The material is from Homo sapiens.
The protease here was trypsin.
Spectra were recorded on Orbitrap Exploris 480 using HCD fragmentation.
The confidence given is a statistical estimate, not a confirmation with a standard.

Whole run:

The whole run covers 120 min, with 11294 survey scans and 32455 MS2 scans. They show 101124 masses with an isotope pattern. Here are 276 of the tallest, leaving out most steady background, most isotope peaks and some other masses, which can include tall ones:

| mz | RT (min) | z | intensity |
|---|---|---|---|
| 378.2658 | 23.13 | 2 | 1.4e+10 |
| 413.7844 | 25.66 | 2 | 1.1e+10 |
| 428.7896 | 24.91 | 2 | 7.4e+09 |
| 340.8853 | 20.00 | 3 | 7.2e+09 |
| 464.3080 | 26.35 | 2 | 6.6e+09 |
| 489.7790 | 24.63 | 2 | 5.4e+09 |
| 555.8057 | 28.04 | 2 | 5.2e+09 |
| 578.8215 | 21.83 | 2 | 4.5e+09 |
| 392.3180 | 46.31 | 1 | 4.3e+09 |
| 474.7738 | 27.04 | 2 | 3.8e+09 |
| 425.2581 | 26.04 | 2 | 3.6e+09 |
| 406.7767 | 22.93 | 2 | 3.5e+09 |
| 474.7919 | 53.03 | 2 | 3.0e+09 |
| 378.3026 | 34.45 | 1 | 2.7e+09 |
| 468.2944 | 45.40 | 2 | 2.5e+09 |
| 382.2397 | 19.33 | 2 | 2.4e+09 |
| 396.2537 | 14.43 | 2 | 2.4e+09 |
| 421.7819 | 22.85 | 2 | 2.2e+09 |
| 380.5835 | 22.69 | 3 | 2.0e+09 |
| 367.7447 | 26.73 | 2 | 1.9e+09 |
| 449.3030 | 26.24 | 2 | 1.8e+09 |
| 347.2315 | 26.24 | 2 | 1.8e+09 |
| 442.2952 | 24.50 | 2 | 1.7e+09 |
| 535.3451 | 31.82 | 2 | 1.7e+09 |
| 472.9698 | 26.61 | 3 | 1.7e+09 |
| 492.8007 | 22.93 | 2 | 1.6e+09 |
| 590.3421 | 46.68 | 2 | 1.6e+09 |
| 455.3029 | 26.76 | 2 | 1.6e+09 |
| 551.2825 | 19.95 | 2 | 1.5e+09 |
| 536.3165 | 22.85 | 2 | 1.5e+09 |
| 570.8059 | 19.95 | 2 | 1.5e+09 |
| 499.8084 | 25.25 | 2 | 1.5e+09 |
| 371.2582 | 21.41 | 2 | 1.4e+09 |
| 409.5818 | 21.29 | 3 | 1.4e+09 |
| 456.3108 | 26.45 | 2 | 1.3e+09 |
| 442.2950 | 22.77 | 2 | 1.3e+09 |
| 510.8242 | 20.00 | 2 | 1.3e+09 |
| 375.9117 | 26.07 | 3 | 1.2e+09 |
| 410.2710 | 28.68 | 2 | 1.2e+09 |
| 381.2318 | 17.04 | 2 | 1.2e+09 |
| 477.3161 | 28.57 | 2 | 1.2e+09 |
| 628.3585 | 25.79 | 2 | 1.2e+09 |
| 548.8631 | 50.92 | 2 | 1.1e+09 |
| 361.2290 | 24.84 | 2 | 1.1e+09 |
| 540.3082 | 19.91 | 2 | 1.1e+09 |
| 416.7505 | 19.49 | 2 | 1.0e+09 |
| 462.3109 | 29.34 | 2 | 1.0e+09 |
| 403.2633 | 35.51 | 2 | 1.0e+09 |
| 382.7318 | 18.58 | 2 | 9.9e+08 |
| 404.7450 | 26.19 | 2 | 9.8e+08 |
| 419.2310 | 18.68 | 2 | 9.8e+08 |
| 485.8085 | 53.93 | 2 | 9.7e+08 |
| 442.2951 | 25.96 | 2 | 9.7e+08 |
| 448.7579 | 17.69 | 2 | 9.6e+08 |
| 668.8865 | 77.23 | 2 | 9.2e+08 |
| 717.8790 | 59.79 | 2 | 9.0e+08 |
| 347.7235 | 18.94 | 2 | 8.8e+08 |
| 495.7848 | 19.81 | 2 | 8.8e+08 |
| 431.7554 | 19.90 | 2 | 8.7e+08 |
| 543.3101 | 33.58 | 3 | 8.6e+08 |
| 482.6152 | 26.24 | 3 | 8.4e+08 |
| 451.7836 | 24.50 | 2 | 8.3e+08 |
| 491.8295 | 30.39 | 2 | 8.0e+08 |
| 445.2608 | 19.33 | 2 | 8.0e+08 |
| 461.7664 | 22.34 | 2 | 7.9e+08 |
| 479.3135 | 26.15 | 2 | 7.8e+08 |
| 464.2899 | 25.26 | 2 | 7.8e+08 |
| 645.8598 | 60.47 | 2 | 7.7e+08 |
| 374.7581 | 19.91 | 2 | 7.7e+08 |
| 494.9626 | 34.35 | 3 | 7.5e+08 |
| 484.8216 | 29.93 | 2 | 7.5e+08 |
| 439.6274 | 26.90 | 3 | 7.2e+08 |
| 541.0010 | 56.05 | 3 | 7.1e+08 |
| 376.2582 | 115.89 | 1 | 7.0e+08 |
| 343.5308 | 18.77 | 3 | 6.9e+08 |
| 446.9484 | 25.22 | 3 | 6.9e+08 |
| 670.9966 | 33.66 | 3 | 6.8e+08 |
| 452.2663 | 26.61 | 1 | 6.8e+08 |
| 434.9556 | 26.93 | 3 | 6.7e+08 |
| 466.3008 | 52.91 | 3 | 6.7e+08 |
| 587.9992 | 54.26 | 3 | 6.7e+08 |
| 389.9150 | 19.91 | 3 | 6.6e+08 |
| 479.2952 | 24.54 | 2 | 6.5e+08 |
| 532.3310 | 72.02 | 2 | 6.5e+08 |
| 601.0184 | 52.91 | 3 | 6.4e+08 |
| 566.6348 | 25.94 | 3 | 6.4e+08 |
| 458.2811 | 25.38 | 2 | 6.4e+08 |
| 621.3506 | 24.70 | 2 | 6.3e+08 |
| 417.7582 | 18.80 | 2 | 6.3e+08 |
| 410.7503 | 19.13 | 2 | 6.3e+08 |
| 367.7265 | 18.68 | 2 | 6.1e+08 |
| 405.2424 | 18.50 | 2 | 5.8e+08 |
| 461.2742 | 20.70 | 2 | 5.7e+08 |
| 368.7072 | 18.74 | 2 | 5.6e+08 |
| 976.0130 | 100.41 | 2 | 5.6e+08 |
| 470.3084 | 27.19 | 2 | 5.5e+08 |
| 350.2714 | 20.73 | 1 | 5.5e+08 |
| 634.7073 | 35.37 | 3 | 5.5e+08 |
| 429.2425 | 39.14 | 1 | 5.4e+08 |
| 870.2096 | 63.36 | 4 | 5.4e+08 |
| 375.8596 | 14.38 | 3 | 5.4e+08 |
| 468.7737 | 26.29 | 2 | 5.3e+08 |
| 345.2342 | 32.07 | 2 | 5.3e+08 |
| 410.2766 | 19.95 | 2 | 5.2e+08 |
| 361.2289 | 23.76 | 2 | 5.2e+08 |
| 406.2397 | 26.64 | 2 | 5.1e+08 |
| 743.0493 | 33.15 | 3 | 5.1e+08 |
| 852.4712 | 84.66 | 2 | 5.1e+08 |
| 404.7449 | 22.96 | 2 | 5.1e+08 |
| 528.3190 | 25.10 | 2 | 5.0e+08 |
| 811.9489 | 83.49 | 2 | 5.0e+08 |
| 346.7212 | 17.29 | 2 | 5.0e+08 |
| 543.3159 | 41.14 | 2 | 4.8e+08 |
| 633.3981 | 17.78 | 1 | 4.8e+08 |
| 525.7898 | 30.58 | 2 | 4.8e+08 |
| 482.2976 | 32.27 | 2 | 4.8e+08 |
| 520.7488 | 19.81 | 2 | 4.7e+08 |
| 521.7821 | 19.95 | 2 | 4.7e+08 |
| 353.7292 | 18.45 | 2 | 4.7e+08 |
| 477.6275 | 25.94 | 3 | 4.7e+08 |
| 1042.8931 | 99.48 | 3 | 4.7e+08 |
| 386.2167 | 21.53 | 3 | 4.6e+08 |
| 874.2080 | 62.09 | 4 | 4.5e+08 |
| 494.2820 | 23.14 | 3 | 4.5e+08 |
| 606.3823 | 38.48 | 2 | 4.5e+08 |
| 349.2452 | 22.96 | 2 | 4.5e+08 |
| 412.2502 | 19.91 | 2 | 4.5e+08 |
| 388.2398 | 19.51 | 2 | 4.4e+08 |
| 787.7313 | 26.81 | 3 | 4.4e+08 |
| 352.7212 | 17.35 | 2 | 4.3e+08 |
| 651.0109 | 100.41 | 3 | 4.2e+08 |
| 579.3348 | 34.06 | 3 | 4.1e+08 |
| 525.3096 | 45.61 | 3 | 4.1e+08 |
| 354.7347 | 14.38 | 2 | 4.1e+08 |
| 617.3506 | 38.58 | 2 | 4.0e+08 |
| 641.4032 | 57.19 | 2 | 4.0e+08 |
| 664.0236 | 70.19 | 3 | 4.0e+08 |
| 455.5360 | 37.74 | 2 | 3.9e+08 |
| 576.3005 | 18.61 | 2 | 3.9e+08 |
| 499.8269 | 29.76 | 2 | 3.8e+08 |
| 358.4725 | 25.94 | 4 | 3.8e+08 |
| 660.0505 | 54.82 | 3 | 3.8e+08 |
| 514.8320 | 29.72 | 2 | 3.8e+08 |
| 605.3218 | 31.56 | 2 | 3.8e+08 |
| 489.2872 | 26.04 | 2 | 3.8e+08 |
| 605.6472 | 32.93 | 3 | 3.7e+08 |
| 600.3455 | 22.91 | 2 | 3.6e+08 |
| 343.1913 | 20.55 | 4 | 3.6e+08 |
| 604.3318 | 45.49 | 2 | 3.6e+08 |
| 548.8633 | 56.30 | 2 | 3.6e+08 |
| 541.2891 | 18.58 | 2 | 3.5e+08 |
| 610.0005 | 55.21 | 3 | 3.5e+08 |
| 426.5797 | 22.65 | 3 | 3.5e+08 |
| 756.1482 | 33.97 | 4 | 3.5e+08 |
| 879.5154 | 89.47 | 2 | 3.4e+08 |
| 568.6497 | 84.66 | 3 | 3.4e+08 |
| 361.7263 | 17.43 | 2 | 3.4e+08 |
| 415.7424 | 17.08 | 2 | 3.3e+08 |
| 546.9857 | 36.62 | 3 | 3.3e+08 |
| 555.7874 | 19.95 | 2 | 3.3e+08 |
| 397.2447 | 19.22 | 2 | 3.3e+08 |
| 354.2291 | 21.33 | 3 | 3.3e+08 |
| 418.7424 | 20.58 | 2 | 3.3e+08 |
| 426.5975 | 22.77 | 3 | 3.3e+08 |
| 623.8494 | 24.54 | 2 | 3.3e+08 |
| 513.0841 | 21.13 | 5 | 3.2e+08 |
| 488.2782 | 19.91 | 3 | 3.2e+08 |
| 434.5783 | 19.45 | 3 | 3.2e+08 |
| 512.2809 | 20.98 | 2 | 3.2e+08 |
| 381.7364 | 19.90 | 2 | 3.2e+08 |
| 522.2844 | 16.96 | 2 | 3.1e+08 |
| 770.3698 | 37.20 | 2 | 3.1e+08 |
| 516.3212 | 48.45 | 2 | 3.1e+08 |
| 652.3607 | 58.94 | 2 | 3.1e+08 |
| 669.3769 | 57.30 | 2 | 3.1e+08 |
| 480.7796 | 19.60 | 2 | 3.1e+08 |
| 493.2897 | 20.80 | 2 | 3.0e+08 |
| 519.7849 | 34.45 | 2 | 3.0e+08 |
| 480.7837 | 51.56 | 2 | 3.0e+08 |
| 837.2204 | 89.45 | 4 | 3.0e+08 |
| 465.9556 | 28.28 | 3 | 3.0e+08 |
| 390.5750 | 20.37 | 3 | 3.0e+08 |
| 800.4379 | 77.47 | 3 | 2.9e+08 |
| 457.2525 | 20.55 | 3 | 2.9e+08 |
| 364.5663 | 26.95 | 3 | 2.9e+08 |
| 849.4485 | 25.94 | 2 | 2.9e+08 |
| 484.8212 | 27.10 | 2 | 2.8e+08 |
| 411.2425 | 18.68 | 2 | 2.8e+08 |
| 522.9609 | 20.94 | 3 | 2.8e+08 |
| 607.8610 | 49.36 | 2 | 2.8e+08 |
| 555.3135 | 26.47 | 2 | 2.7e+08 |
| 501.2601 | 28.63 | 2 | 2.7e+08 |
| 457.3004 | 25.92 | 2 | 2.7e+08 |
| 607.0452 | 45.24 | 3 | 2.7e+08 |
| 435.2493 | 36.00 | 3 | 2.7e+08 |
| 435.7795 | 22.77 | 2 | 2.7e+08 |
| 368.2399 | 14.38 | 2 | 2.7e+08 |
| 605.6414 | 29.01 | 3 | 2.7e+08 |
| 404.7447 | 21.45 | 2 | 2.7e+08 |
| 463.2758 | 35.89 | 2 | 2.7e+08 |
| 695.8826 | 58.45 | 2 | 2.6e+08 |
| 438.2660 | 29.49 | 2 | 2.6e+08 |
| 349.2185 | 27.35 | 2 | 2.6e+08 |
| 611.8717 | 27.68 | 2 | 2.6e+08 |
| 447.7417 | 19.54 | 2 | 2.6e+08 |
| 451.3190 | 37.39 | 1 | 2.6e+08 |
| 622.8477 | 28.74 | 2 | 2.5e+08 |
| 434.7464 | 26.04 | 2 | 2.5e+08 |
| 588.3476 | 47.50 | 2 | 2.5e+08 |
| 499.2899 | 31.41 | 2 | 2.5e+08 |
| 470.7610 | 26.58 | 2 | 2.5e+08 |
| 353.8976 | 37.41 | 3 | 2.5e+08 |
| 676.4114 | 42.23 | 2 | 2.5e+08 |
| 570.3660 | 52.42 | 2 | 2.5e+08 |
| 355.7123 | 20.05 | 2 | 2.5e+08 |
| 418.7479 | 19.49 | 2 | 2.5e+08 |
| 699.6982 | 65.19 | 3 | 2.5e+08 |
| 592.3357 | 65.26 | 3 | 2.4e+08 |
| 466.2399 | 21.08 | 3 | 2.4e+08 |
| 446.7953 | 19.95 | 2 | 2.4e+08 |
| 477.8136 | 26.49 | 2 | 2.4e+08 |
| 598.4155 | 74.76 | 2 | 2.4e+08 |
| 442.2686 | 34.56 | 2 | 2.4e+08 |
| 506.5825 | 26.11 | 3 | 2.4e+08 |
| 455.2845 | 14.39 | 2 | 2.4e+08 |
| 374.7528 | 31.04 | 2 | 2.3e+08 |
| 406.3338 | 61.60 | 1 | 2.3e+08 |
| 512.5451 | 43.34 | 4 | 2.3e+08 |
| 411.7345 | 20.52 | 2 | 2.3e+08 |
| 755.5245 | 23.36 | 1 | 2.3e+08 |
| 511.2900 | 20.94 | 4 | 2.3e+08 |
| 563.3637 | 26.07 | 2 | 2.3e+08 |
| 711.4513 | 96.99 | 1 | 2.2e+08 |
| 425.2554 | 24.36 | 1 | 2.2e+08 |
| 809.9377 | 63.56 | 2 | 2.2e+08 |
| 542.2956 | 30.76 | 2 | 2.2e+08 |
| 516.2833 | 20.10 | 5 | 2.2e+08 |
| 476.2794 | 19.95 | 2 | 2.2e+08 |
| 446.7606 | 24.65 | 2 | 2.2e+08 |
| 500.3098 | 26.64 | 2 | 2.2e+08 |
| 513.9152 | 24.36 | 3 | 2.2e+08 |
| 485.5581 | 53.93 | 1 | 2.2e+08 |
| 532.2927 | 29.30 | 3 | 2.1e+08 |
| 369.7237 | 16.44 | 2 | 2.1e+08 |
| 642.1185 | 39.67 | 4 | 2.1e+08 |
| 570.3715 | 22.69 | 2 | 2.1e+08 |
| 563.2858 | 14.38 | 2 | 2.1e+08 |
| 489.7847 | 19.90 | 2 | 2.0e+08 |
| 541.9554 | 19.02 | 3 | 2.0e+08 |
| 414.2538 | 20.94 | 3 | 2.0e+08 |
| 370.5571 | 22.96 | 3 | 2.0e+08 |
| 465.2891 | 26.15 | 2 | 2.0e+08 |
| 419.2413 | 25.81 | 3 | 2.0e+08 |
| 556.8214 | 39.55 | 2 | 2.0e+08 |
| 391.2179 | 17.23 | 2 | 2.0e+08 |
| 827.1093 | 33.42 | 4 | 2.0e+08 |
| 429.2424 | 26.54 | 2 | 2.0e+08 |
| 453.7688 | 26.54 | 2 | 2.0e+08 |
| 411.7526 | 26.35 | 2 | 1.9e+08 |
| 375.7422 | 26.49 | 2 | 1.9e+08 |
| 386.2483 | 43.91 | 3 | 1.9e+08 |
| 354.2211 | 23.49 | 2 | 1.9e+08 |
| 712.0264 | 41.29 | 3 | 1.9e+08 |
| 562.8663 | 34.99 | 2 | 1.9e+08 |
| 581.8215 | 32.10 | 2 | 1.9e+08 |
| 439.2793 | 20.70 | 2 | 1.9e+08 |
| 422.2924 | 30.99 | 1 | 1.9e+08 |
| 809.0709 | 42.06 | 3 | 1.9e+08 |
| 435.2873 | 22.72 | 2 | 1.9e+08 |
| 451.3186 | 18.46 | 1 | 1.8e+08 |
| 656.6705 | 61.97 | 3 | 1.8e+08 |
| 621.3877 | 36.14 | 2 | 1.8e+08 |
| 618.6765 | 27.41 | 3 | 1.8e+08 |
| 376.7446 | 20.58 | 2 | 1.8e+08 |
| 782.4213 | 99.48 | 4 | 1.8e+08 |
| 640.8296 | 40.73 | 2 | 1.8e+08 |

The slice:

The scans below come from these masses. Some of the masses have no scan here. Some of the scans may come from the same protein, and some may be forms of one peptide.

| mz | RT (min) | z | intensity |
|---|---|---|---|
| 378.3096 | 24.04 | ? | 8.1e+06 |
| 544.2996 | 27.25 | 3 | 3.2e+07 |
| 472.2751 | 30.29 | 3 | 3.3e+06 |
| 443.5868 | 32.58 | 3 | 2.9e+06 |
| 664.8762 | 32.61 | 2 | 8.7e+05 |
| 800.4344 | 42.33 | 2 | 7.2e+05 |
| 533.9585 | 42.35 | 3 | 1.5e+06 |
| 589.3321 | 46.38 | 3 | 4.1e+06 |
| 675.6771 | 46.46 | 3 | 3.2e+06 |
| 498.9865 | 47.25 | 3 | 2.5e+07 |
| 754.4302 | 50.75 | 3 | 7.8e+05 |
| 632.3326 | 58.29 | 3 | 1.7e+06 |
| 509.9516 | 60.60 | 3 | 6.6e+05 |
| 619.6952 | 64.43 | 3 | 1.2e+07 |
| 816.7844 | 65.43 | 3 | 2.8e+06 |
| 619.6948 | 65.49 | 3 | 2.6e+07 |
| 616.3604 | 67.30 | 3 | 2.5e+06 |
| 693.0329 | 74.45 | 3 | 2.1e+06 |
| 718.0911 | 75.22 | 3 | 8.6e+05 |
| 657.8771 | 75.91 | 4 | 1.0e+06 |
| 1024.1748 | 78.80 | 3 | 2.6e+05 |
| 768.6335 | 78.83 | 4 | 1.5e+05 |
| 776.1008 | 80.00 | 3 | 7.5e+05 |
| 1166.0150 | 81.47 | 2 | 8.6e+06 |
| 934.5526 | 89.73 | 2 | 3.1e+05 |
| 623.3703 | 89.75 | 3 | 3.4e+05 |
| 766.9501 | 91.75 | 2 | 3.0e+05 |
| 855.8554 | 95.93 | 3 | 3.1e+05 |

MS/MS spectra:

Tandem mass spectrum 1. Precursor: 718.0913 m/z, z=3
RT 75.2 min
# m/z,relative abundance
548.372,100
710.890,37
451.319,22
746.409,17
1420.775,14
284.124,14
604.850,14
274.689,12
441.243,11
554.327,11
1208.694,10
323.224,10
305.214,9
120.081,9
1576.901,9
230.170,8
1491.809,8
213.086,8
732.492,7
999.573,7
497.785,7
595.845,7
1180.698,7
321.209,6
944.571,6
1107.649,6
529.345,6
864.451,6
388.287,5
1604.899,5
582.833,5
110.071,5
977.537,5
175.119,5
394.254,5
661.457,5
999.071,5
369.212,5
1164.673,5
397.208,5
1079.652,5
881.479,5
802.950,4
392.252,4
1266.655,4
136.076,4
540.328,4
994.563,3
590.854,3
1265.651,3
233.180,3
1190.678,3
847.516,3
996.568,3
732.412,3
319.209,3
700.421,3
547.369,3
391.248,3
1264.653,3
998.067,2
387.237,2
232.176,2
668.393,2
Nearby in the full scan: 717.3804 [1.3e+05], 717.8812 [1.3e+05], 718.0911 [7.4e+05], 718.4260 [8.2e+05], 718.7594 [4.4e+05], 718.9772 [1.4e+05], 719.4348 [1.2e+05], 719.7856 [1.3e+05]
Suggested sequence: (tmtpro)-QRYEILTPN(deam)AIPK(tmtpro)
Est. probability: 99%
Fragment annotation:
451.319: y1
548.372: y2
274.689: y2^2+
661.457: y3
732.492: y4
847.516: y5
944.571: y6
881.479: b4
441.243: b4^2+
994.563: b5
497.785: b5^2+
1107.649: b6
554.327: b6^2+
1208.694: b7
604.850: b7^2+
1420.775: b9
710.890: b9^2+
1491.809: b10
746.409: b10^2+
1604.899: b11
802.950: b11^2+
864.451: b4-17
977.537: b5-17
1190.678: b7-18
595.845: b7-18^2+
1079.652: a6
1180.698: a7
1576.901: a11
213.086: internal-PN(deam)
284.124: internal-PN(deam)A
397.208: internal-PN(deam)AI
136.076: immonium Y
305.214: whole tag

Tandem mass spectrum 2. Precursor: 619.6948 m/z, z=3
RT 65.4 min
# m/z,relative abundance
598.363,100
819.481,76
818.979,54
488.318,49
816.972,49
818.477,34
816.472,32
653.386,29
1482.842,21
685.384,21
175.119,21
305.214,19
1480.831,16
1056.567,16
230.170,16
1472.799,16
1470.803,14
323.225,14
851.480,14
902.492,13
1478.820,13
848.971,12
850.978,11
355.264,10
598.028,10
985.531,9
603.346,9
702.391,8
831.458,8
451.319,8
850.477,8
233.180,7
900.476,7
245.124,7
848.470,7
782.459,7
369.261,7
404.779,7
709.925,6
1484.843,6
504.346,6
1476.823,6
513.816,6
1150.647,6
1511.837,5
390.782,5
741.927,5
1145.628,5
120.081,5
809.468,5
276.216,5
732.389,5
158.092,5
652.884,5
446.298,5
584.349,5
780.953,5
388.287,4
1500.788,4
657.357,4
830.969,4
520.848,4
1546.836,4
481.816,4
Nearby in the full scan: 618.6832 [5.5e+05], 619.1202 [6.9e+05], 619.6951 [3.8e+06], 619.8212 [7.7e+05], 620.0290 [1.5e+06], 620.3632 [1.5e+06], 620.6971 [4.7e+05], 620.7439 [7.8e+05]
Suggested sequence: (tmtpro)-K(tmtpro)AM(ox)AVEDIISR
Est. probability: 99%
Fragment annotation:
175.119: y1
488.318: y4
603.346: y5
732.389: y6
831.458: y7
902.492: y8
369.261: b1^2+
404.779: b2^2+
513.816: b4^2+
685.384: b7^2+
1482.842: b8
741.927: b8^2+
158.092: y1-17
245.124: y2-17
985.531: y9-64
1056.567: y10-64
598.363: precursor-64^3+
305.214: whole tag

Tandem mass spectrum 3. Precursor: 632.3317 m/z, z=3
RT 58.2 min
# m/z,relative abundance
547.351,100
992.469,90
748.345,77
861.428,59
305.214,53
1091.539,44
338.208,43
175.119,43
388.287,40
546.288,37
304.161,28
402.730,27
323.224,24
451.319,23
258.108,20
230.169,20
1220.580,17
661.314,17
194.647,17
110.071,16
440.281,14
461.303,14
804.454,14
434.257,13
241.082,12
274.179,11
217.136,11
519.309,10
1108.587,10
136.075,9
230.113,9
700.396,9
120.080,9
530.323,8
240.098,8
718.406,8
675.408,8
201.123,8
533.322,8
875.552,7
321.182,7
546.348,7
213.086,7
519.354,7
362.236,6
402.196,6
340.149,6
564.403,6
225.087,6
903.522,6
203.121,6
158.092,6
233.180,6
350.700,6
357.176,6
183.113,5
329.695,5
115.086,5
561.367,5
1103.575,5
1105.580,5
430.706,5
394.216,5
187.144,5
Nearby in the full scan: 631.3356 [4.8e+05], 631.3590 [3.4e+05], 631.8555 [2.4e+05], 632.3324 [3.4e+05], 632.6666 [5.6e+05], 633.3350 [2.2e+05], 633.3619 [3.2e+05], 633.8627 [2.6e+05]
Suggested sequence: NK(tmtpro)QEVMISDLEER
Est. probability: 99%
Fragment annotation:
175.119: y1
304.161: y2
546.288: y4
661.314: y5
748.345: y6
861.428: y7
992.469: y8
1091.539: y9
1220.580: y10
547.351: b2
274.179: b2^2+
675.408: b3
338.208: b3^2+
804.454: b4
402.730: b4^2+
903.522: b5
158.092: y1-17
530.323: b2-17
329.695: b3-17^2+
394.216: b4-17^2+
519.354: a2
183.113: internal-IS-18
201.123: internal-IS
230.113: internal-QE-28
240.098: internal-QE-18
258.108: internal-QE
357.176: internal-QEV
561.367: internal-K(tmtpro)Q
305.214: whole tag

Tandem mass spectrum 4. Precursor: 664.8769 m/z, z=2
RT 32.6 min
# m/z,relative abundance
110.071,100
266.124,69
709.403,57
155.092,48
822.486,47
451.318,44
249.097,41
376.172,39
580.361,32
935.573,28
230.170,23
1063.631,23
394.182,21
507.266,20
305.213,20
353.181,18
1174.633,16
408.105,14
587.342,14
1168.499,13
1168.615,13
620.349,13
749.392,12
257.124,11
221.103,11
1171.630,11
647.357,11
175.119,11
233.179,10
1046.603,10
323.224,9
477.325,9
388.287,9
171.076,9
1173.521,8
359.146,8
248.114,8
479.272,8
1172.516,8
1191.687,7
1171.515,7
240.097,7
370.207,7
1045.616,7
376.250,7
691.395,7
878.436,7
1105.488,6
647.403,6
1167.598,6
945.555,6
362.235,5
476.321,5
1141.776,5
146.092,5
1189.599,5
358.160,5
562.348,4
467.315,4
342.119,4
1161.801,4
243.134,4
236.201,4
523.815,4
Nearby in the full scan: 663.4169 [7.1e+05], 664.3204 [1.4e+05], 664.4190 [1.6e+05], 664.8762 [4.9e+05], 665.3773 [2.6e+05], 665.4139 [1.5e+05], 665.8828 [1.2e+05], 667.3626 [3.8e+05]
Suggested sequence: HQQLLEEK(tmtpro)
Est. probability: 99%
Fragment annotation:
451.318: y1
580.361: y2
709.403: y3
822.486: y4
935.573: y5
1063.631: y6
1191.687: y7
266.124: b2
394.182: b3
507.266: b4
620.349: b5
749.392: b6
878.436: b7
562.348: y2-18
691.395: y3-18
1045.616: y6-18
1046.603: y6-17
587.342: y7-18^2+
248.114: b2-18
249.097: b2-17
376.172: b3-18
479.272: a4
243.134: internal-LE
257.124: internal-QQ
370.207: internal-QQL
110.071: immonium H
305.213: whole tag

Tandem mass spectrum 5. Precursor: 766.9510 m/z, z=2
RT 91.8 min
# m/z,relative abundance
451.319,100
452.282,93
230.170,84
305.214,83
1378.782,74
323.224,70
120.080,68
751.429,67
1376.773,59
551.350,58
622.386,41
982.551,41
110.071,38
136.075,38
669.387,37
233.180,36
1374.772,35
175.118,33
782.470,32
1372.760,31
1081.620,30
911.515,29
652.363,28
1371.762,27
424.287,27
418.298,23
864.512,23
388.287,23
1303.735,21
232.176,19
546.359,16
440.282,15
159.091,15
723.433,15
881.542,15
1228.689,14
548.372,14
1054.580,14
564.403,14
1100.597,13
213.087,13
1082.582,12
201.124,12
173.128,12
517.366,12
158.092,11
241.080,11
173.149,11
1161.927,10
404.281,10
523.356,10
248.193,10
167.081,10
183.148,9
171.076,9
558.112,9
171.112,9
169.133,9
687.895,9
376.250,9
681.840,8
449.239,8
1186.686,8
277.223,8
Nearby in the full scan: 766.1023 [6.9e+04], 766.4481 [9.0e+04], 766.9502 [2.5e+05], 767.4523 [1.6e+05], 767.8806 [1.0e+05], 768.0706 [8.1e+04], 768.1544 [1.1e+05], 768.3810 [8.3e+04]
Suggested sequence: (tmtpro)-FVAELW(diox)K(tmtpro)
Est. probability: 90%
Fragment annotation:
451.319: y1
669.387: y2
782.470: y3
911.515: y4
982.551: y5
1081.620: y6
452.282: b1
551.350: b2
622.386: b3
751.429: b4
864.512: b5
1082.582: b6
652.363: y2-17
424.287: a1
523.356: a2
723.433: a4
1054.580: a6
171.112: internal-VA
120.080: immonium F
159.091: immonium W
305.214: whole tag

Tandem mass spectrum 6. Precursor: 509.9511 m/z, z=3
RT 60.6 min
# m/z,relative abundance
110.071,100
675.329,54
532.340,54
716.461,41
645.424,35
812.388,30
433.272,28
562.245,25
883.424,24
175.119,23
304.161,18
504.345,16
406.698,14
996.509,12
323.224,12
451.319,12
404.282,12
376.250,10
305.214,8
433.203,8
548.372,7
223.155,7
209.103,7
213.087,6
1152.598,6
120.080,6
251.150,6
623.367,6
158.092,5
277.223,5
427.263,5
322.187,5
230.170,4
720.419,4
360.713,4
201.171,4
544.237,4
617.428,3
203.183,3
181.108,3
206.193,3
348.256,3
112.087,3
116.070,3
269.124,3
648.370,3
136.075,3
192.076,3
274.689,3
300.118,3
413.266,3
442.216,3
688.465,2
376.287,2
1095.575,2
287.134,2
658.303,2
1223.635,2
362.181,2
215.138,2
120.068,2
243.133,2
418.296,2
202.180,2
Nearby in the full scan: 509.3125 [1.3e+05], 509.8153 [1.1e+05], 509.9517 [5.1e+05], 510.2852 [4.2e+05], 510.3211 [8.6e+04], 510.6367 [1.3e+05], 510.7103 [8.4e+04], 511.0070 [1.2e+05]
Suggested sequence: (tmtpro)-AGVLAHLEEER
Est. probability: 99%
Fragment annotation:
175.119: y1
304.161: y2
433.203: y3
562.245: y4
675.329: y5
812.388: y6
406.698: y6^2+
883.424: y7
442.216: y7^2+
996.509: y8
1095.575: y9
1152.598: y10
376.250: b1
433.272: b2
532.340: b3
645.424: b4
716.461: b5
427.263: b6^2+
158.092: y1-17
287.134: y2-17
544.237: y4-18
658.303: y5-17
348.256: a1
504.345: a3
617.428: a4
688.465: a5
181.108: internal-AH-28
209.103: internal-AH
215.138: internal-LE-28
223.155: internal-HL-28
243.133: internal-LE
251.150: internal-HL
322.187: internal-LAH
110.071: immonium H
112.087: immonium R-17
305.214: whole tag

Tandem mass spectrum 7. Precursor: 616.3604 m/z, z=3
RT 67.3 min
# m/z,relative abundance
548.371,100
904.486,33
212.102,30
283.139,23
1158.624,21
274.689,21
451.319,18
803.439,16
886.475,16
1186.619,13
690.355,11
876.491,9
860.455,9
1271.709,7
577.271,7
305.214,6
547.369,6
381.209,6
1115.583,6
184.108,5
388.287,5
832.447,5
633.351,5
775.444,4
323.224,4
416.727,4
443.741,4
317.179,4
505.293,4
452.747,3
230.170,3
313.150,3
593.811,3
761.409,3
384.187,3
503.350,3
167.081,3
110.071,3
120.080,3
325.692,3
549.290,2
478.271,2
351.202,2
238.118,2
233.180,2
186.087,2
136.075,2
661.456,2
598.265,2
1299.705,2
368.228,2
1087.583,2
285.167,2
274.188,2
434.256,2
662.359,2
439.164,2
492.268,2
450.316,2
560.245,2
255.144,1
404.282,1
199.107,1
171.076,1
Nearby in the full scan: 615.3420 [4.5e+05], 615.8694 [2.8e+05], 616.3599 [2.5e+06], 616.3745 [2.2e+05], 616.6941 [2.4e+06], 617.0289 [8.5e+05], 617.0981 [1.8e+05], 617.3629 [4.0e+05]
Relative to scan 1, the neutral mass is about 305.19 Da lighter. The peaks in common include that scan's y1, y2, y2^2+ and y3. Moved by the same mass, divided by the ion's charge: scan 1's b9 to 1115.583, b10 to 1186.619, b10^2+ to 593.811, b11 to 1299.705.
Suggested sequence: QRYEILTPNAIPK(tmtpro)
Est. probability: 99%
Fragment annotation:
451.319: y1
548.371: y2
274.689: y2^2+
661.456: y3
285.167: b2
577.271: b4
690.355: b5
803.439: b6
904.486: b7
452.747: b7^2+
1115.583: b9
1186.619: b10
593.811: b10^2+
1299.705: b11
560.245: b4-17
886.475: b7-18
443.741: b7-18^2+
492.268: b8-18^2+
549.290: b9-18^2+
662.359: a5
775.444: a6
876.491: a7
1087.583: a9
1158.624: a10
1271.709: a11
184.108: internal-PN-28
186.087: internal-NA
199.107: internal-TP
212.102: internal-PN
283.139: internal-PNA
313.150: internal-TPN
384.187: internal-TPNA
136.075: immonium Y
305.214: whole tag

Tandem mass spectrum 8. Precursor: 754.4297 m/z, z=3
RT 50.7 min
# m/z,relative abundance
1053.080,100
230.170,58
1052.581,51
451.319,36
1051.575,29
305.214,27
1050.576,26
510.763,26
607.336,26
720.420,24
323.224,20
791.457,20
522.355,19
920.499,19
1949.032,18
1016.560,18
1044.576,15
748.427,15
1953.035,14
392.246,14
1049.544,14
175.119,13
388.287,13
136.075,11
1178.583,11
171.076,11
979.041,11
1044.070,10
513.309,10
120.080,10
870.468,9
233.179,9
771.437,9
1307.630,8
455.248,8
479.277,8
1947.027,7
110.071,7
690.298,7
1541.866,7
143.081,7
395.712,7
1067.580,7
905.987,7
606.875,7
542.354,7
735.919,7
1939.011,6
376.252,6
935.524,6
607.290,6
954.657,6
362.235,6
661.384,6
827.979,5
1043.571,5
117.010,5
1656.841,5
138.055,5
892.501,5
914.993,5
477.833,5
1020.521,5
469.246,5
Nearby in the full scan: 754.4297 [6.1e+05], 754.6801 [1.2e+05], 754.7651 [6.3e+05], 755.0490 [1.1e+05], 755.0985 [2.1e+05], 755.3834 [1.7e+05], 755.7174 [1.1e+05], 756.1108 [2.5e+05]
Suggested sequence: (tmtpro)-SSQLAEEEEK(tmtpro)AK(tmtpro)
Est. probability: 99%
Fragment annotation:
451.319: y1
522.355: y2
954.657: y3
477.833: y3^2+
542.354: y4^2+
606.875: y5^2+
735.919: y7^2+
1541.866: y8
771.437: y8^2+
827.979: y9^2+
935.524: y11^2+
392.246: b1
479.277: b2
607.336: b3
720.420: b4
791.457: b5
920.499: b6
1049.544: b7
1178.583: b8
1307.630: b9
870.468: b10^2+
905.987: b11^2+
892.501: a6
748.427: precursor-18^3+
305.214: whole tag

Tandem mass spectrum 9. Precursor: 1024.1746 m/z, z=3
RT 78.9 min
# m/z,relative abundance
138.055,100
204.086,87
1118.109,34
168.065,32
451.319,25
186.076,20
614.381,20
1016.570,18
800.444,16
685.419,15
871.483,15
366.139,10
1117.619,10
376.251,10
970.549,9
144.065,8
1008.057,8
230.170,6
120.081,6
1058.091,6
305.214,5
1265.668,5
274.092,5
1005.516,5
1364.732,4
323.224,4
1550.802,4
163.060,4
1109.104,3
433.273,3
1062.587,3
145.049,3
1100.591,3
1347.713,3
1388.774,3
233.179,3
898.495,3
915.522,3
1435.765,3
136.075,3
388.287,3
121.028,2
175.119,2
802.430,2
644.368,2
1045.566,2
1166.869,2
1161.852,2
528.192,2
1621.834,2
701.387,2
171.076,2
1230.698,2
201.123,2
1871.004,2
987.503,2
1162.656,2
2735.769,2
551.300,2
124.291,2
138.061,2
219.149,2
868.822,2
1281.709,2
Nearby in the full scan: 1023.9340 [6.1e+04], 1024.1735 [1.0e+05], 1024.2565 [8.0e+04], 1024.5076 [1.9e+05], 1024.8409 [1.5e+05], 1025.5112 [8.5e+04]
Suggested sequence: (tmtpro)-AGPNGTLFVADAYK(tmtpro) plus an N-glycan near 1038 Da; its composition is open
Est. probability: 90%
Fragment annotation:
451.319: y1
614.381: y2
685.419: y3
800.444: y4
871.483: y5
970.549: y6
1117.619: y7
1230.698: y8
1388.774: y10
376.251: b1
433.273: b2
644.368: b4
701.387: b5
802.430: b6
915.522: b7
1062.587: b8
1347.713: b11
1100.591: y7-17
898.495: b7-17
1045.566: b8-17
138.055: HexNAc fragment oxonium
144.065: HexNAc fragment oxonium
168.065: HexNAc-2H2O oxonium
186.076: HexNAc-H2O oxonium
204.086: HexNAc oxonium
366.139: HexHexNAc oxonium
528.192: Hex2HexNAc oxonium
1016.570: Y0^2+
1118.109: Y1^2+
120.081: immonium F
136.075: immonium Y
305.214: whole tag

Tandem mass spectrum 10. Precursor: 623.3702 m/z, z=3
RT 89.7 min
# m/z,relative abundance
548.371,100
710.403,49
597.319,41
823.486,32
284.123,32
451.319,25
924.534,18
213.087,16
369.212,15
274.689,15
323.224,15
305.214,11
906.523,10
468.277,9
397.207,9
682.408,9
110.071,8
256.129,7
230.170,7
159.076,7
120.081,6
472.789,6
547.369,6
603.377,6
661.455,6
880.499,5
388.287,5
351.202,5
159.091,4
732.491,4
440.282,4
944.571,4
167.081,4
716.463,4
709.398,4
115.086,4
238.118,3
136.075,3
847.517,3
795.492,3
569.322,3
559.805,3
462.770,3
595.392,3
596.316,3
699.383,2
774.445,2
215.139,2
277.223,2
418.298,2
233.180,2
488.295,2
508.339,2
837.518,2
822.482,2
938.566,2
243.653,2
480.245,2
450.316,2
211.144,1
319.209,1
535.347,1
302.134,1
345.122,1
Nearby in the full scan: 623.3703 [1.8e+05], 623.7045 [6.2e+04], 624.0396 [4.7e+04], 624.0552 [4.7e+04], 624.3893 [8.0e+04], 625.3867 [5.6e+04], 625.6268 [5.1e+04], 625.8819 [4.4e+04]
Relative to scan 1, this peptide measures about 284.16 Da lighter. The peaks in common include scan 1's y1, y2, y2^2+, y3, y4, y5 and y6. Moved by the same mass: scan 1's b4 to 597.319 (b2 here), b5 to 710.403 (b3 here), b6 to 823.486 (b4 here), b7 to 924.534 (b5 here).
Suggested sequence: (tmtpro)-YEILTPN(deam)AIPK(tmtpro)
Est. probability: 99%
Fragment annotation:
451.319: y1
548.371: y2
274.689: y2^2+
661.455: y3
732.491: y4
847.517: y5
944.571: y6
472.789: y6^2+
468.277: b1
597.319: b2
710.403: b3
823.486: b4
924.534: b5
906.523: b5-18
440.282: a1
569.322: a2
682.408: a3
795.492: a4
211.144: internal-IP
213.087: internal-PN(deam)
215.139: internal-LT
284.123: internal-PN(deam)A
397.207: internal-PN(deam)AI
136.075: immonium Y
305.214: whole tag

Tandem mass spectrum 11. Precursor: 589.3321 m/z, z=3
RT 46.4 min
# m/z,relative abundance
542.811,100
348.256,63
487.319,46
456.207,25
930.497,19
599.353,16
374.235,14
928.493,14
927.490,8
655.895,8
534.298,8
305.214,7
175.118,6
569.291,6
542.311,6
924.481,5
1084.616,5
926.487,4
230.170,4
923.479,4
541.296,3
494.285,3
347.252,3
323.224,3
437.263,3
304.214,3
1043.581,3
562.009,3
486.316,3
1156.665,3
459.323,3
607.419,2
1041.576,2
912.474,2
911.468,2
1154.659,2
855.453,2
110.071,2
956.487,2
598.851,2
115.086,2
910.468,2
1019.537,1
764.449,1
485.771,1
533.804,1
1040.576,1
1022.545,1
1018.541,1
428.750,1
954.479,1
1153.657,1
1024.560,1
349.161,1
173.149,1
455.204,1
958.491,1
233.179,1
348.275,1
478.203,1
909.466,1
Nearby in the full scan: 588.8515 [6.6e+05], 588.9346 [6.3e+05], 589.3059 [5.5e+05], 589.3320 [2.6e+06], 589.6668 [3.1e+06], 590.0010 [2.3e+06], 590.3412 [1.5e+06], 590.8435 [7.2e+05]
Suggested sequence: (tmtpro)-C(triox)IIPNHEK(tmtpro)R
Est. probability: 90%
Fragment annotation:
175.118: y1
607.419: y2
304.214: y2^2+
437.263: y4^2+
494.285: y5^2+
1084.616: y6
542.811: y6^2+
599.353: y7^2+
655.895: y8^2+
456.207: b1
569.291: b2
428.750: y4-17^2+
485.771: y5-17^2+
533.804: y6-18^2+
534.298: y6-17^2+
541.296: a2
349.161: internal-PNH
478.203: internal-PNHE
110.071: immonium H
305.214: whole tag

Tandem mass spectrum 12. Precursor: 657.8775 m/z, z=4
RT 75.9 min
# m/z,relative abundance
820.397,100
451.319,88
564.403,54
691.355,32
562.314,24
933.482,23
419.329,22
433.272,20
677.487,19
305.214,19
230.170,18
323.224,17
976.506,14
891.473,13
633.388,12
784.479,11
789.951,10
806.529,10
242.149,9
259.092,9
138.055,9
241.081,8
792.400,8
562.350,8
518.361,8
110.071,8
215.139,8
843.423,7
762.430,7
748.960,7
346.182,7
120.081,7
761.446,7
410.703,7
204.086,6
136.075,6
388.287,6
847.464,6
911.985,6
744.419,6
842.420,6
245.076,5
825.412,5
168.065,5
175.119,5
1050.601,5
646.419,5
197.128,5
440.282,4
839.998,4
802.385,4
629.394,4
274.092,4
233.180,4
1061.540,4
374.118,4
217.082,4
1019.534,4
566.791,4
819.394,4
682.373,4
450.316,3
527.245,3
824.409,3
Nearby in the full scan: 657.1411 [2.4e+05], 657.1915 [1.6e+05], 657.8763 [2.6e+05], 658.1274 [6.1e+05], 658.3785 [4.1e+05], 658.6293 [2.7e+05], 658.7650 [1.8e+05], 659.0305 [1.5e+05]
Suggested sequence: unassigned

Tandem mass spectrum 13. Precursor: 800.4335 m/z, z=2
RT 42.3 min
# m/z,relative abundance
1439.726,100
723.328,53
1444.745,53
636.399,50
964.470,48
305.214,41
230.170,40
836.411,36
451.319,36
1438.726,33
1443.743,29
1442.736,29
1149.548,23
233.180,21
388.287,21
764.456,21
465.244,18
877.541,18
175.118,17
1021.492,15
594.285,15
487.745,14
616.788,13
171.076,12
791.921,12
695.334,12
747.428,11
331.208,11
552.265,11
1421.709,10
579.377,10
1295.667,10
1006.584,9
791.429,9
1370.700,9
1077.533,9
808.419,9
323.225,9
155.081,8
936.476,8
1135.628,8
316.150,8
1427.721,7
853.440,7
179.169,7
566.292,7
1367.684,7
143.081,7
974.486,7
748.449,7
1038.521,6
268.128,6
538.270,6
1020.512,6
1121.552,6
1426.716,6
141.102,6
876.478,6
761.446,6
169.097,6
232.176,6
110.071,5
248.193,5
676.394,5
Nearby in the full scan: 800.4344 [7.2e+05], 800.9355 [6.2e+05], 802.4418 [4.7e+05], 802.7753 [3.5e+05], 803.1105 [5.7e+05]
Suggested sequence: (tmtpro)-C(cam)EELQGQK(tmtpro)
Est. probability: 99%
Fragment annotation:
451.319: y1
579.377: y2
636.399: y3
764.456: y4
877.541: y5
1006.584: y6
1135.628: y7
465.244: b1
594.285: b2
723.328: b3
836.411: b4
964.470: b5
1021.492: b6
1149.548: b7
747.428: y4-17
566.292: a2
695.334: a3
808.419: a4
936.476: a5
1121.552: a7
791.429: precursor-18^2+
791.921: precursor-17^2+
305.214: whole tag

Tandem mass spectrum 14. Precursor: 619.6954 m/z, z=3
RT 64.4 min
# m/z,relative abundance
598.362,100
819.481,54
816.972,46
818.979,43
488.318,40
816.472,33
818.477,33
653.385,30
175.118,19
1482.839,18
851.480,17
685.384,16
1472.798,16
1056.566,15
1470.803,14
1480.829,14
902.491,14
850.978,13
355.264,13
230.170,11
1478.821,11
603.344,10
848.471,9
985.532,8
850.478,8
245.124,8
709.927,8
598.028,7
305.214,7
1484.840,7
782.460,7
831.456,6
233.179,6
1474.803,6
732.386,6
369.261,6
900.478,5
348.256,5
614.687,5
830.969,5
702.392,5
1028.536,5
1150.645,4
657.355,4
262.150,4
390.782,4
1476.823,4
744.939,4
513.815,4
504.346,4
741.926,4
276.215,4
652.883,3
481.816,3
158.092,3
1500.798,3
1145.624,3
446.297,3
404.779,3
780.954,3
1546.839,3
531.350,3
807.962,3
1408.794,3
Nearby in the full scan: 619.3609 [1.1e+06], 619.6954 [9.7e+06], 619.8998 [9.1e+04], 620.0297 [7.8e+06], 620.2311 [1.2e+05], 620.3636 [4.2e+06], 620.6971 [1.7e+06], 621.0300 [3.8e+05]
The same precursor as scan 2. Recurring here: that scan's b8, b8^2+, y1, y4, y5, y6, y7 and y8.
Suggested sequence: (tmtpro)-K(tmtpro)AM(ox)AVEDIISR
Est. probability: 99%
Fragment annotation:
175.118: y1
262.150: y2
488.318: y4
603.344: y5
732.386: y6
831.456: y7
902.491: y8
369.261: b1^2+
404.779: b2^2+
513.815: b4^2+
685.384: b7^2+
1482.839: b8
741.926: b8^2+
158.092: y1-17
245.124: y2-17
985.532: y9-64
1056.566: y10-64
598.362: precursor-64^3+
305.214: whole tag

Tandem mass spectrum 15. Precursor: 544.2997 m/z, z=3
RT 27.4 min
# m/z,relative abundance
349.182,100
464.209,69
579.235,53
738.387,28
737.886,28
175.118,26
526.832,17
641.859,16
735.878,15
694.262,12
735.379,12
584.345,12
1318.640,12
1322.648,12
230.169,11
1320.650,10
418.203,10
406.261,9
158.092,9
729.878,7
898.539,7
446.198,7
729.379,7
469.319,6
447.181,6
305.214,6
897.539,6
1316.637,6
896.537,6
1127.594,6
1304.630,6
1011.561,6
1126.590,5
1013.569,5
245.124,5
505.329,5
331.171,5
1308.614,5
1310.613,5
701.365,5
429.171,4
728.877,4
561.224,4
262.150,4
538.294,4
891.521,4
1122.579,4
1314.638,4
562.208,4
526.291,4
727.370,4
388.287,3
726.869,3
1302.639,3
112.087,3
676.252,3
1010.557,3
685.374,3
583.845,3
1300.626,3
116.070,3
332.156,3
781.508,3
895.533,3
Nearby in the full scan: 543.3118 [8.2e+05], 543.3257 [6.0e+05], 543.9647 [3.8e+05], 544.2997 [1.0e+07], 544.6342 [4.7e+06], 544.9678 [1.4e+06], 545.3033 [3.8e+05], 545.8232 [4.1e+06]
Suggested sequence: (tmtpro)-TVK(tmtpro)N(deam)DN(deam)SSR
Est. probability: 99%
Fragment annotation:
175.118: y1
262.150: y2
349.182: y3
464.209: y4
579.235: y5
694.262: y6
406.261: b1
505.329: b2
469.319: b3^2+
526.832: b4^2+
584.345: b5^2+
641.859: b6^2+
685.374: b7^2+
158.092: y1-17
245.124: y2-17
331.171: y3-18
332.156: y3-17
446.198: y4-18
447.181: y4-17
561.224: y5-18
562.208: y5-17
676.252: y6-18
538.294: precursor-18^3+
112.087: immonium R-17
305.214: whole tag

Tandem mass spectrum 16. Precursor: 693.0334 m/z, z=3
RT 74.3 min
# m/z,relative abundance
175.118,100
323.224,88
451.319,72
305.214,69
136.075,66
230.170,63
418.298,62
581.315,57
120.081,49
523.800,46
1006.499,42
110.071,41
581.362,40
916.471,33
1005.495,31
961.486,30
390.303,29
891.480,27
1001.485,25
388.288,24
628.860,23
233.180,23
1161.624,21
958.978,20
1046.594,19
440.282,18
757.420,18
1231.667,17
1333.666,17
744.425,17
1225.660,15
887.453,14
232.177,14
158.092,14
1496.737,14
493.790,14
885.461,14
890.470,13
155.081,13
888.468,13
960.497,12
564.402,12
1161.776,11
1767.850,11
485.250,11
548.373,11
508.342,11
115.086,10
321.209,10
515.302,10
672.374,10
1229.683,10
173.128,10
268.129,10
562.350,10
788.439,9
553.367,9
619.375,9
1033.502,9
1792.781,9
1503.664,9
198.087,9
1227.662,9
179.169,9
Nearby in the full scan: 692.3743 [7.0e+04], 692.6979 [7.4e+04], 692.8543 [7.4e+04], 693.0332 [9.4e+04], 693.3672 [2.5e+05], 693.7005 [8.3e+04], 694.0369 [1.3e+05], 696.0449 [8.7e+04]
Suggested sequence: (tmtpro)-LYYGDDEK(tmtpro)YFR
Est. probability: 99%
Fragment annotation:
175.118: y1
485.250: y3
1046.594: y5
523.800: y5^2+
1161.624: y6
581.315: y6^2+
1333.666: y8
1496.737: y9
418.298: b1
581.362: b2
744.425: b3
916.471: b5
158.092: y1-17
390.303: a1
553.367: a2
120.081: immonium F
136.075: immonium Y
305.214: whole tag

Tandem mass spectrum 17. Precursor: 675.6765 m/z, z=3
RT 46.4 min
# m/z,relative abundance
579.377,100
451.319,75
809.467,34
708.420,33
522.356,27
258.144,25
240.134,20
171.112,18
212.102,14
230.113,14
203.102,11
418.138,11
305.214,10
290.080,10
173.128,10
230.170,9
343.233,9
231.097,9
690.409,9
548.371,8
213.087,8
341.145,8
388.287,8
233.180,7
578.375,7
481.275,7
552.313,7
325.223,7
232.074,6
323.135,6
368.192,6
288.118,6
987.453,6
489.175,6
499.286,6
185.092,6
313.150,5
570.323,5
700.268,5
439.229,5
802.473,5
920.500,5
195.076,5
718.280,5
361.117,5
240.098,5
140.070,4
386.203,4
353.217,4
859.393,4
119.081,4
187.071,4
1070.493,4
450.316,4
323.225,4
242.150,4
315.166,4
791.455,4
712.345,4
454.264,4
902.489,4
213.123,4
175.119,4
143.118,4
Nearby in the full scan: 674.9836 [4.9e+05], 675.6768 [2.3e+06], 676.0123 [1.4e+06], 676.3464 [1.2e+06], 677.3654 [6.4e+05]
Suggested sequence: LGSLGAAC(cam)EQTQTEGAK(tmtpro)
Est. probability: 99%
Fragment annotation:
451.319: y1
522.356: y2
579.377: y3
708.420: y4
809.467: y5
171.112: b2
258.144: b3
499.286: b6
570.323: b7
859.393: b9
987.453: b10
690.409: y4-18
791.455: y5-18
920.500: y6-17
240.134: b3-18
353.217: b4-18
481.275: b6-18
552.313: b7-18
712.345: b8-18
1070.493: b11-18
143.118: a2
187.071: internal-EG
203.102: internal-TE-28
212.102: internal-QT-18
213.087: internal-TE-18
230.113: internal-QT
231.097: internal-TE
232.074: internal-AC(cam)
242.150: internal-LGA
288.118: internal-TEG
290.080: internal-C(cam)E
315.166: internal-GSLG
361.117: internal-AC(cam)E
418.138: internal-C(cam)EQ
489.175: internal-AC(cam)EQ
305.214: whole tag

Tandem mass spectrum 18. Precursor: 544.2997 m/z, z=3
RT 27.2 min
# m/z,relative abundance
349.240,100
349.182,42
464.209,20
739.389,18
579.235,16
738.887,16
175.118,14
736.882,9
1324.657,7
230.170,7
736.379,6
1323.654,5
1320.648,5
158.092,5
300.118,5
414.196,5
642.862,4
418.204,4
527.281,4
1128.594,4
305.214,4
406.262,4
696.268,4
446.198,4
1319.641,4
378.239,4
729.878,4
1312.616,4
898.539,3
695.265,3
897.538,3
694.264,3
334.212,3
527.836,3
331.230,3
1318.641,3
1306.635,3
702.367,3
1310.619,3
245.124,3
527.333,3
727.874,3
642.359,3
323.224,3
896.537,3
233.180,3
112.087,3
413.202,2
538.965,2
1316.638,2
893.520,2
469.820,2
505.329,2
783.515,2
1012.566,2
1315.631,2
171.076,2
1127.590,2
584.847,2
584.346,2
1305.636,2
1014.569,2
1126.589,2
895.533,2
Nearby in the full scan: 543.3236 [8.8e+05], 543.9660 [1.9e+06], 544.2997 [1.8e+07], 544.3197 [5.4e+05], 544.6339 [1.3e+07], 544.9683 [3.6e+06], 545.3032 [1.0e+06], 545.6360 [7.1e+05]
Same precursor as scan 15 and at about the same time. The peaks in common include that scan's b1, b2, b5^2+, y1, y3, y4, y5 and y6.
Suggested sequence: (tmtpro)-TVK(tmtpro)N(deam)DN(deam)SSR
Est. probability: 99%
Fragment annotation:
175.118: y1
349.182: y3
464.209: y4
579.235: y5
694.264: y6
406.262: b1
505.329: b2
584.346: b5^2+
158.092: y1-17
245.124: y2-17
446.198: y4-18
112.087: immonium R-17
305.214: whole tag
584.847: b5^2+ M+1

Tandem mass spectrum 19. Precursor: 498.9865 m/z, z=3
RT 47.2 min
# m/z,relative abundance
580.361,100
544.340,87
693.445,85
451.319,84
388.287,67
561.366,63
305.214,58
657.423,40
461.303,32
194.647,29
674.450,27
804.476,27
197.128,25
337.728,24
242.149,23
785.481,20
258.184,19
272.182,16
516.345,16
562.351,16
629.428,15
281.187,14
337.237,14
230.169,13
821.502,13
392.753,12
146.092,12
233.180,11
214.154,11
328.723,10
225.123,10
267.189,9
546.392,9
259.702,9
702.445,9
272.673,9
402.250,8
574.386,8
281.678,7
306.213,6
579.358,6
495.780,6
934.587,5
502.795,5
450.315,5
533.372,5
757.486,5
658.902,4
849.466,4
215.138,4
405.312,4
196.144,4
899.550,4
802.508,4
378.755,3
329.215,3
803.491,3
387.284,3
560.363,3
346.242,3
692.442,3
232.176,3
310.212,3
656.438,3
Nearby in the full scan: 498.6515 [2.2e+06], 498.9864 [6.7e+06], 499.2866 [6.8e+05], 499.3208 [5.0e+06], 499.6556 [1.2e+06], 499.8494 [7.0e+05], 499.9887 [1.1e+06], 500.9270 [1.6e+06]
Suggested sequence: QK(tmtpro)LQLEK(tmtpro)
Est. probability: 98%
Fragment annotation:
451.319: y1
580.361: y2
693.445: y3
821.502: y4
934.587: y5
561.366: b2
281.187: b2^2+
674.450: b3
337.728: b3^2+
802.508: b4
562.351: y2-18
281.678: y2-18^2+
803.491: y4-18
804.476: y4-17
402.250: y4-18^2+
544.340: b2-17
272.182: b2-18^2+
272.673: b2-17^2+
656.438: b3-18
657.423: b3-17
328.723: b3-18^2+
329.215: b3-17^2+
785.481: b4-17
392.753: b4-18^2+
533.372: a2
214.154: internal-LQ-28
242.149: internal-LQ
546.392: internal-K(tmtpro)L
305.214: whole tag

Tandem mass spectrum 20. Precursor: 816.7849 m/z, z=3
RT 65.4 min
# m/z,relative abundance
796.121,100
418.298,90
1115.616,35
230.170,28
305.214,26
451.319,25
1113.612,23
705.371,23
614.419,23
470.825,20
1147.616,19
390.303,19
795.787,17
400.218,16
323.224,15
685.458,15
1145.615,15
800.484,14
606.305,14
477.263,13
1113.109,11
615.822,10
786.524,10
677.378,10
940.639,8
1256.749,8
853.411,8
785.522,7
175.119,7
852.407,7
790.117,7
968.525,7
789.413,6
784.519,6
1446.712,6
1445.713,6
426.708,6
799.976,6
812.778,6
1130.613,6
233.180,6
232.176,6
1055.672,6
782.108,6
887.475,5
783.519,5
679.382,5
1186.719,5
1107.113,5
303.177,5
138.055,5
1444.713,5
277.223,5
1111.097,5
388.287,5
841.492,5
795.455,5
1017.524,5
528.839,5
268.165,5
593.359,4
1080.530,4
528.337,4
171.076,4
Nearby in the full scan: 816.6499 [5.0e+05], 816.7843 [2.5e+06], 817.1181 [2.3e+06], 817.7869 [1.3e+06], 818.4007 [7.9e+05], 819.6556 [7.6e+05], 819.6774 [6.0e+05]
Suggested sequence: (tmtpro)-GDEVM(ox)VELAEN(deam)GK(tmtpro)K(tmtpro)
Est. probability: 99%
Fragment annotation:
451.319: y1
940.639: y3
470.825: y3^2+
1055.672: y4
528.337: y4^2+
477.263: b2
606.305: b3
705.371: b4
852.407: b5
1080.530: b7
887.475: b6-64
1444.713: b11-64
677.378: a4
795.455: precursor-64^3+
305.214: whole tag
528.839: y4^2+ M+1
853.411: b5 M+1
1445.713: b11-64 M+1
1446.712: b11-64 M+2

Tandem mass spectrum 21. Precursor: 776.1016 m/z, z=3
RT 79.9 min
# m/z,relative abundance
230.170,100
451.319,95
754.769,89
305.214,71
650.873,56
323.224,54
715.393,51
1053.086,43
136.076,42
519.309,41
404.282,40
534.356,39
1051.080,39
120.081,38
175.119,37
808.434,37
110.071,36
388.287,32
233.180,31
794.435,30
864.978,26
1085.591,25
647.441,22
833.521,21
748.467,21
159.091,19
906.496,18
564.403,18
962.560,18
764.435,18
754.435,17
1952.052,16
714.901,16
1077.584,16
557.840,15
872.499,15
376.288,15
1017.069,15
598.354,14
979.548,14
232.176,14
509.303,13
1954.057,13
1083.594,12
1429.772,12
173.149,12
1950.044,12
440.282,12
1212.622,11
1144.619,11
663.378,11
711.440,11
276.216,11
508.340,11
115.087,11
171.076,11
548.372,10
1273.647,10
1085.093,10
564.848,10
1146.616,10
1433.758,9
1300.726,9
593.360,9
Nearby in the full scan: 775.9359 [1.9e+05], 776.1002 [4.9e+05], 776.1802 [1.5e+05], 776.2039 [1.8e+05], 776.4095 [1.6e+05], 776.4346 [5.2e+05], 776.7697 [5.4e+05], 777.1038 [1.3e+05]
Suggested sequence: (tmtpro)-VDYK(tmtpro)ADEWLM(ox)K(tmtpro)
Est. probability: 99%
Fragment annotation:
451.319: y1
598.354: y2
711.440: y3
1212.622: y7
404.282: b1
519.309: b2
557.840: b4^2+
593.360: b5^2+
1300.726: b6
650.873: b6^2+
1429.772: b7
715.393: b7^2+
808.434: b8^2+
864.978: b9^2+
534.356: y2-64
647.441: y3-64
833.521: y4-64
962.560: y5-64
1077.584: y6-64
376.288: a1
754.769: precursor-64^3+
136.076: immonium Y
159.091: immonium W
305.214: whole tag

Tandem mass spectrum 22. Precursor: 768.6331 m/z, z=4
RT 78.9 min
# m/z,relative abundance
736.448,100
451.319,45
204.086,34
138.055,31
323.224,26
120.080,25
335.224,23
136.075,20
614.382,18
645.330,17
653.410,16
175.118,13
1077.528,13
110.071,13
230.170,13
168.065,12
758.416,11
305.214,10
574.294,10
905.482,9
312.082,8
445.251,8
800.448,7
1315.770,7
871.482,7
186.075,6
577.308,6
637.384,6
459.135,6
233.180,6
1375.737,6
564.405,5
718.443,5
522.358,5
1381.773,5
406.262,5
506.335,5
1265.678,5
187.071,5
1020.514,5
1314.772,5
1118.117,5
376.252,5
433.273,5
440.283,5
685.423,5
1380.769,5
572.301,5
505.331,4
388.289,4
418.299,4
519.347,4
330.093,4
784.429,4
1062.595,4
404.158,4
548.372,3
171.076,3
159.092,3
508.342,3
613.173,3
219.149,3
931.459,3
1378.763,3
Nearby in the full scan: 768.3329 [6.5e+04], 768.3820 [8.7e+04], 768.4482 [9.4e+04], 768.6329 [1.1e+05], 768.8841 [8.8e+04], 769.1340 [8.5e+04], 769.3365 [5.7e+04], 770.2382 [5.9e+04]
Suggested sequence: unidentified

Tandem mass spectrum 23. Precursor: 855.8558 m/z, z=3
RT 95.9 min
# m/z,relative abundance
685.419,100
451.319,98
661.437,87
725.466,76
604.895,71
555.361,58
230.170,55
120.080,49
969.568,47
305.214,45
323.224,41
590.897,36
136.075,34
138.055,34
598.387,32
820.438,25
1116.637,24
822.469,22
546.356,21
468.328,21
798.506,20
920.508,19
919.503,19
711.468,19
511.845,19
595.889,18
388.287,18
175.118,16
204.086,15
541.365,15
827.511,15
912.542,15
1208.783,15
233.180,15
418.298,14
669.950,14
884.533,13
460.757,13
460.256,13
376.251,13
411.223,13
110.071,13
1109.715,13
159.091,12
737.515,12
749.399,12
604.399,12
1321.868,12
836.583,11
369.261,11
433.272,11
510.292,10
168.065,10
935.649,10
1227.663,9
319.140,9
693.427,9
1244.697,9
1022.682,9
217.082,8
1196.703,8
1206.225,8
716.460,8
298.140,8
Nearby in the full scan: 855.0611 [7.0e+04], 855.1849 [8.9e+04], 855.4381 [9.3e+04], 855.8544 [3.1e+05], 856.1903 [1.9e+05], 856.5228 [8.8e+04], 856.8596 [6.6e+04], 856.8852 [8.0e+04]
Suggested sequence: (tmtpro)-K(tmtpro)VVSSVLQFGNISFK(tmtpro)
Est. probability: 99%
Fragment annotation:
451.319: y1
598.387: y2
685.419: y3
798.506: y4
912.542: y5
969.568: y6
1116.637: y7
1244.697: y8
737.515: b1
369.261: b1^2+
836.583: b2
935.649: b3
468.328: b3^2+
1022.682: b4
511.845: b4^2+
1109.715: b5
555.361: b5^2+
1208.783: b6
604.895: b6^2+
1321.868: b7
661.437: b7^2+
725.466: b8^2+
827.511: b10^2+
884.533: b11^2+
1227.663: y8-17
546.356: b5-18^2+
595.889: b6-18^2+
716.460: b8-18^2+
319.140: internal-FGN
120.080: immonium F
305.214: whole tag

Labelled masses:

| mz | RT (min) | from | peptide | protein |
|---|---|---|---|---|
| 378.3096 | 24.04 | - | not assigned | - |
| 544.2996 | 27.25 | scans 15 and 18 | (tmtpro)-TVK(tmtpro)N(deam)DN(deam)SSR | MYH10 (or a close relative) |
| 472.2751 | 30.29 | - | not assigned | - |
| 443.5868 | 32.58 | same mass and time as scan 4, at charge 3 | HQQLLEEK(tmtpro) | MYH10 |
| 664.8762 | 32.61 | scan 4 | HQQLLEEK(tmtpro) | MYH10 |
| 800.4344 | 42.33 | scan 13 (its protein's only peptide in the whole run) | (tmtpro)-C(cam)EELQGQK(tmtpro) | CFP (rests on one peptide) |
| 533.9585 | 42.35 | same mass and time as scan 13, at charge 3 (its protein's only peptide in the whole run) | (tmtpro)-C(cam)EELQGQK(tmtpro) | CFP (rests on one peptide) |
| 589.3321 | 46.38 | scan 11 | (tmtpro)-C(triox)IIPNHEK(tmtpro)R | MYH10 (or a close relative) |
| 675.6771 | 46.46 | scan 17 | LGSLGAAC(cam)EQTQTEGAK(tmtpro) | C8A |
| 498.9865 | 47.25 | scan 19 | QK(tmtpro)LQLEK(tmtpro) | MYH10 (or a close relative) |
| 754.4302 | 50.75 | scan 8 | (tmtpro)-SSQLAEEEEK(tmtpro)AK(tmtpro) | MYH10 |
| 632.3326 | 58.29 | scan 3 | NK(tmtpro)QEVMISDLEER | MYH10 |
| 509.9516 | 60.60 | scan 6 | (tmtpro)-AGVLAHLEEER | MYH10 (or a close relative) |
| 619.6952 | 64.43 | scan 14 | (tmtpro)-K(tmtpro)AM(ox)AVEDIISR | C8A |
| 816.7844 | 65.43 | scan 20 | (tmtpro)-GDEVM(ox)VELAEN(deam)GK(tmtpro)K(tmtpro) | MYH10 |
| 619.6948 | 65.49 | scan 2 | (tmtpro)-K(tmtpro)AM(ox)AVEDIISR | C8A |
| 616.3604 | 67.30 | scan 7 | QRYEILTPNAIPK(tmtpro) | MYH10 (or a close relative) |
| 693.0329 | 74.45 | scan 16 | (tmtpro)-LYYGDDEK(tmtpro)YFR | C8A |
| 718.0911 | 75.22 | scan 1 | (tmtpro)-QRYEILTPN(deam)AIPK(tmtpro) | MYH10 (or a close relative) |
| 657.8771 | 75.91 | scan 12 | not assigned | - |
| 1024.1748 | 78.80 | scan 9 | (tmtpro)-AGPNGTLFVADAYK(tmtpro), glycosylated (about 1038 Da of glycan, composition uncertain) | APMAP |
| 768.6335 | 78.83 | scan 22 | not assigned | - |
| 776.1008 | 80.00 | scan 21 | (tmtpro)-VDYK(tmtpro)ADEWLM(ox)K(tmtpro) | MYH10 (or a close relative) |
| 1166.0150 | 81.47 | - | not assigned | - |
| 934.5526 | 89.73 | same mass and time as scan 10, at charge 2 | (tmtpro)-YEILTPN(deam)AIPK(tmtpro) | MYH10 (or a close relative) |
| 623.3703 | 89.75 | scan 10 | (tmtpro)-YEILTPN(deam)AIPK(tmtpro) | MYH10 (or a close relative) |
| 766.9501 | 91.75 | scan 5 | (tmtpro)-FVAELW(diox)K(tmtpro) | MYH10 |
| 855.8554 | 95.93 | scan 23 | (tmtpro)-K(tmtpro)VVSSVLQFGNISFK(tmtpro) | MYH10 |

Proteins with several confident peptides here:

- Scans 1, 3, 4, 5, 6, 7, 8, 10, 11, 15, 18, 19, 20, 21 and 23: 13 peptides of Myosin-10 (MYH10, P35580). These scans cover residues 55-68, 233-241, 348-362, 584-594, 614-620, 678-686, 726-738, 772-782, 882-889, 967-973, 1012-1023 and 1030-1042 of its 1976 residues. 7 of the peptides could also come from a close relative.
- Scans 2, 14, 16 and 17: 3 peptides of Complement component C8 alpha chain (C8A, P07357). These scans cover residues 197-207, 412-422 and 521-537 of its 584 residues.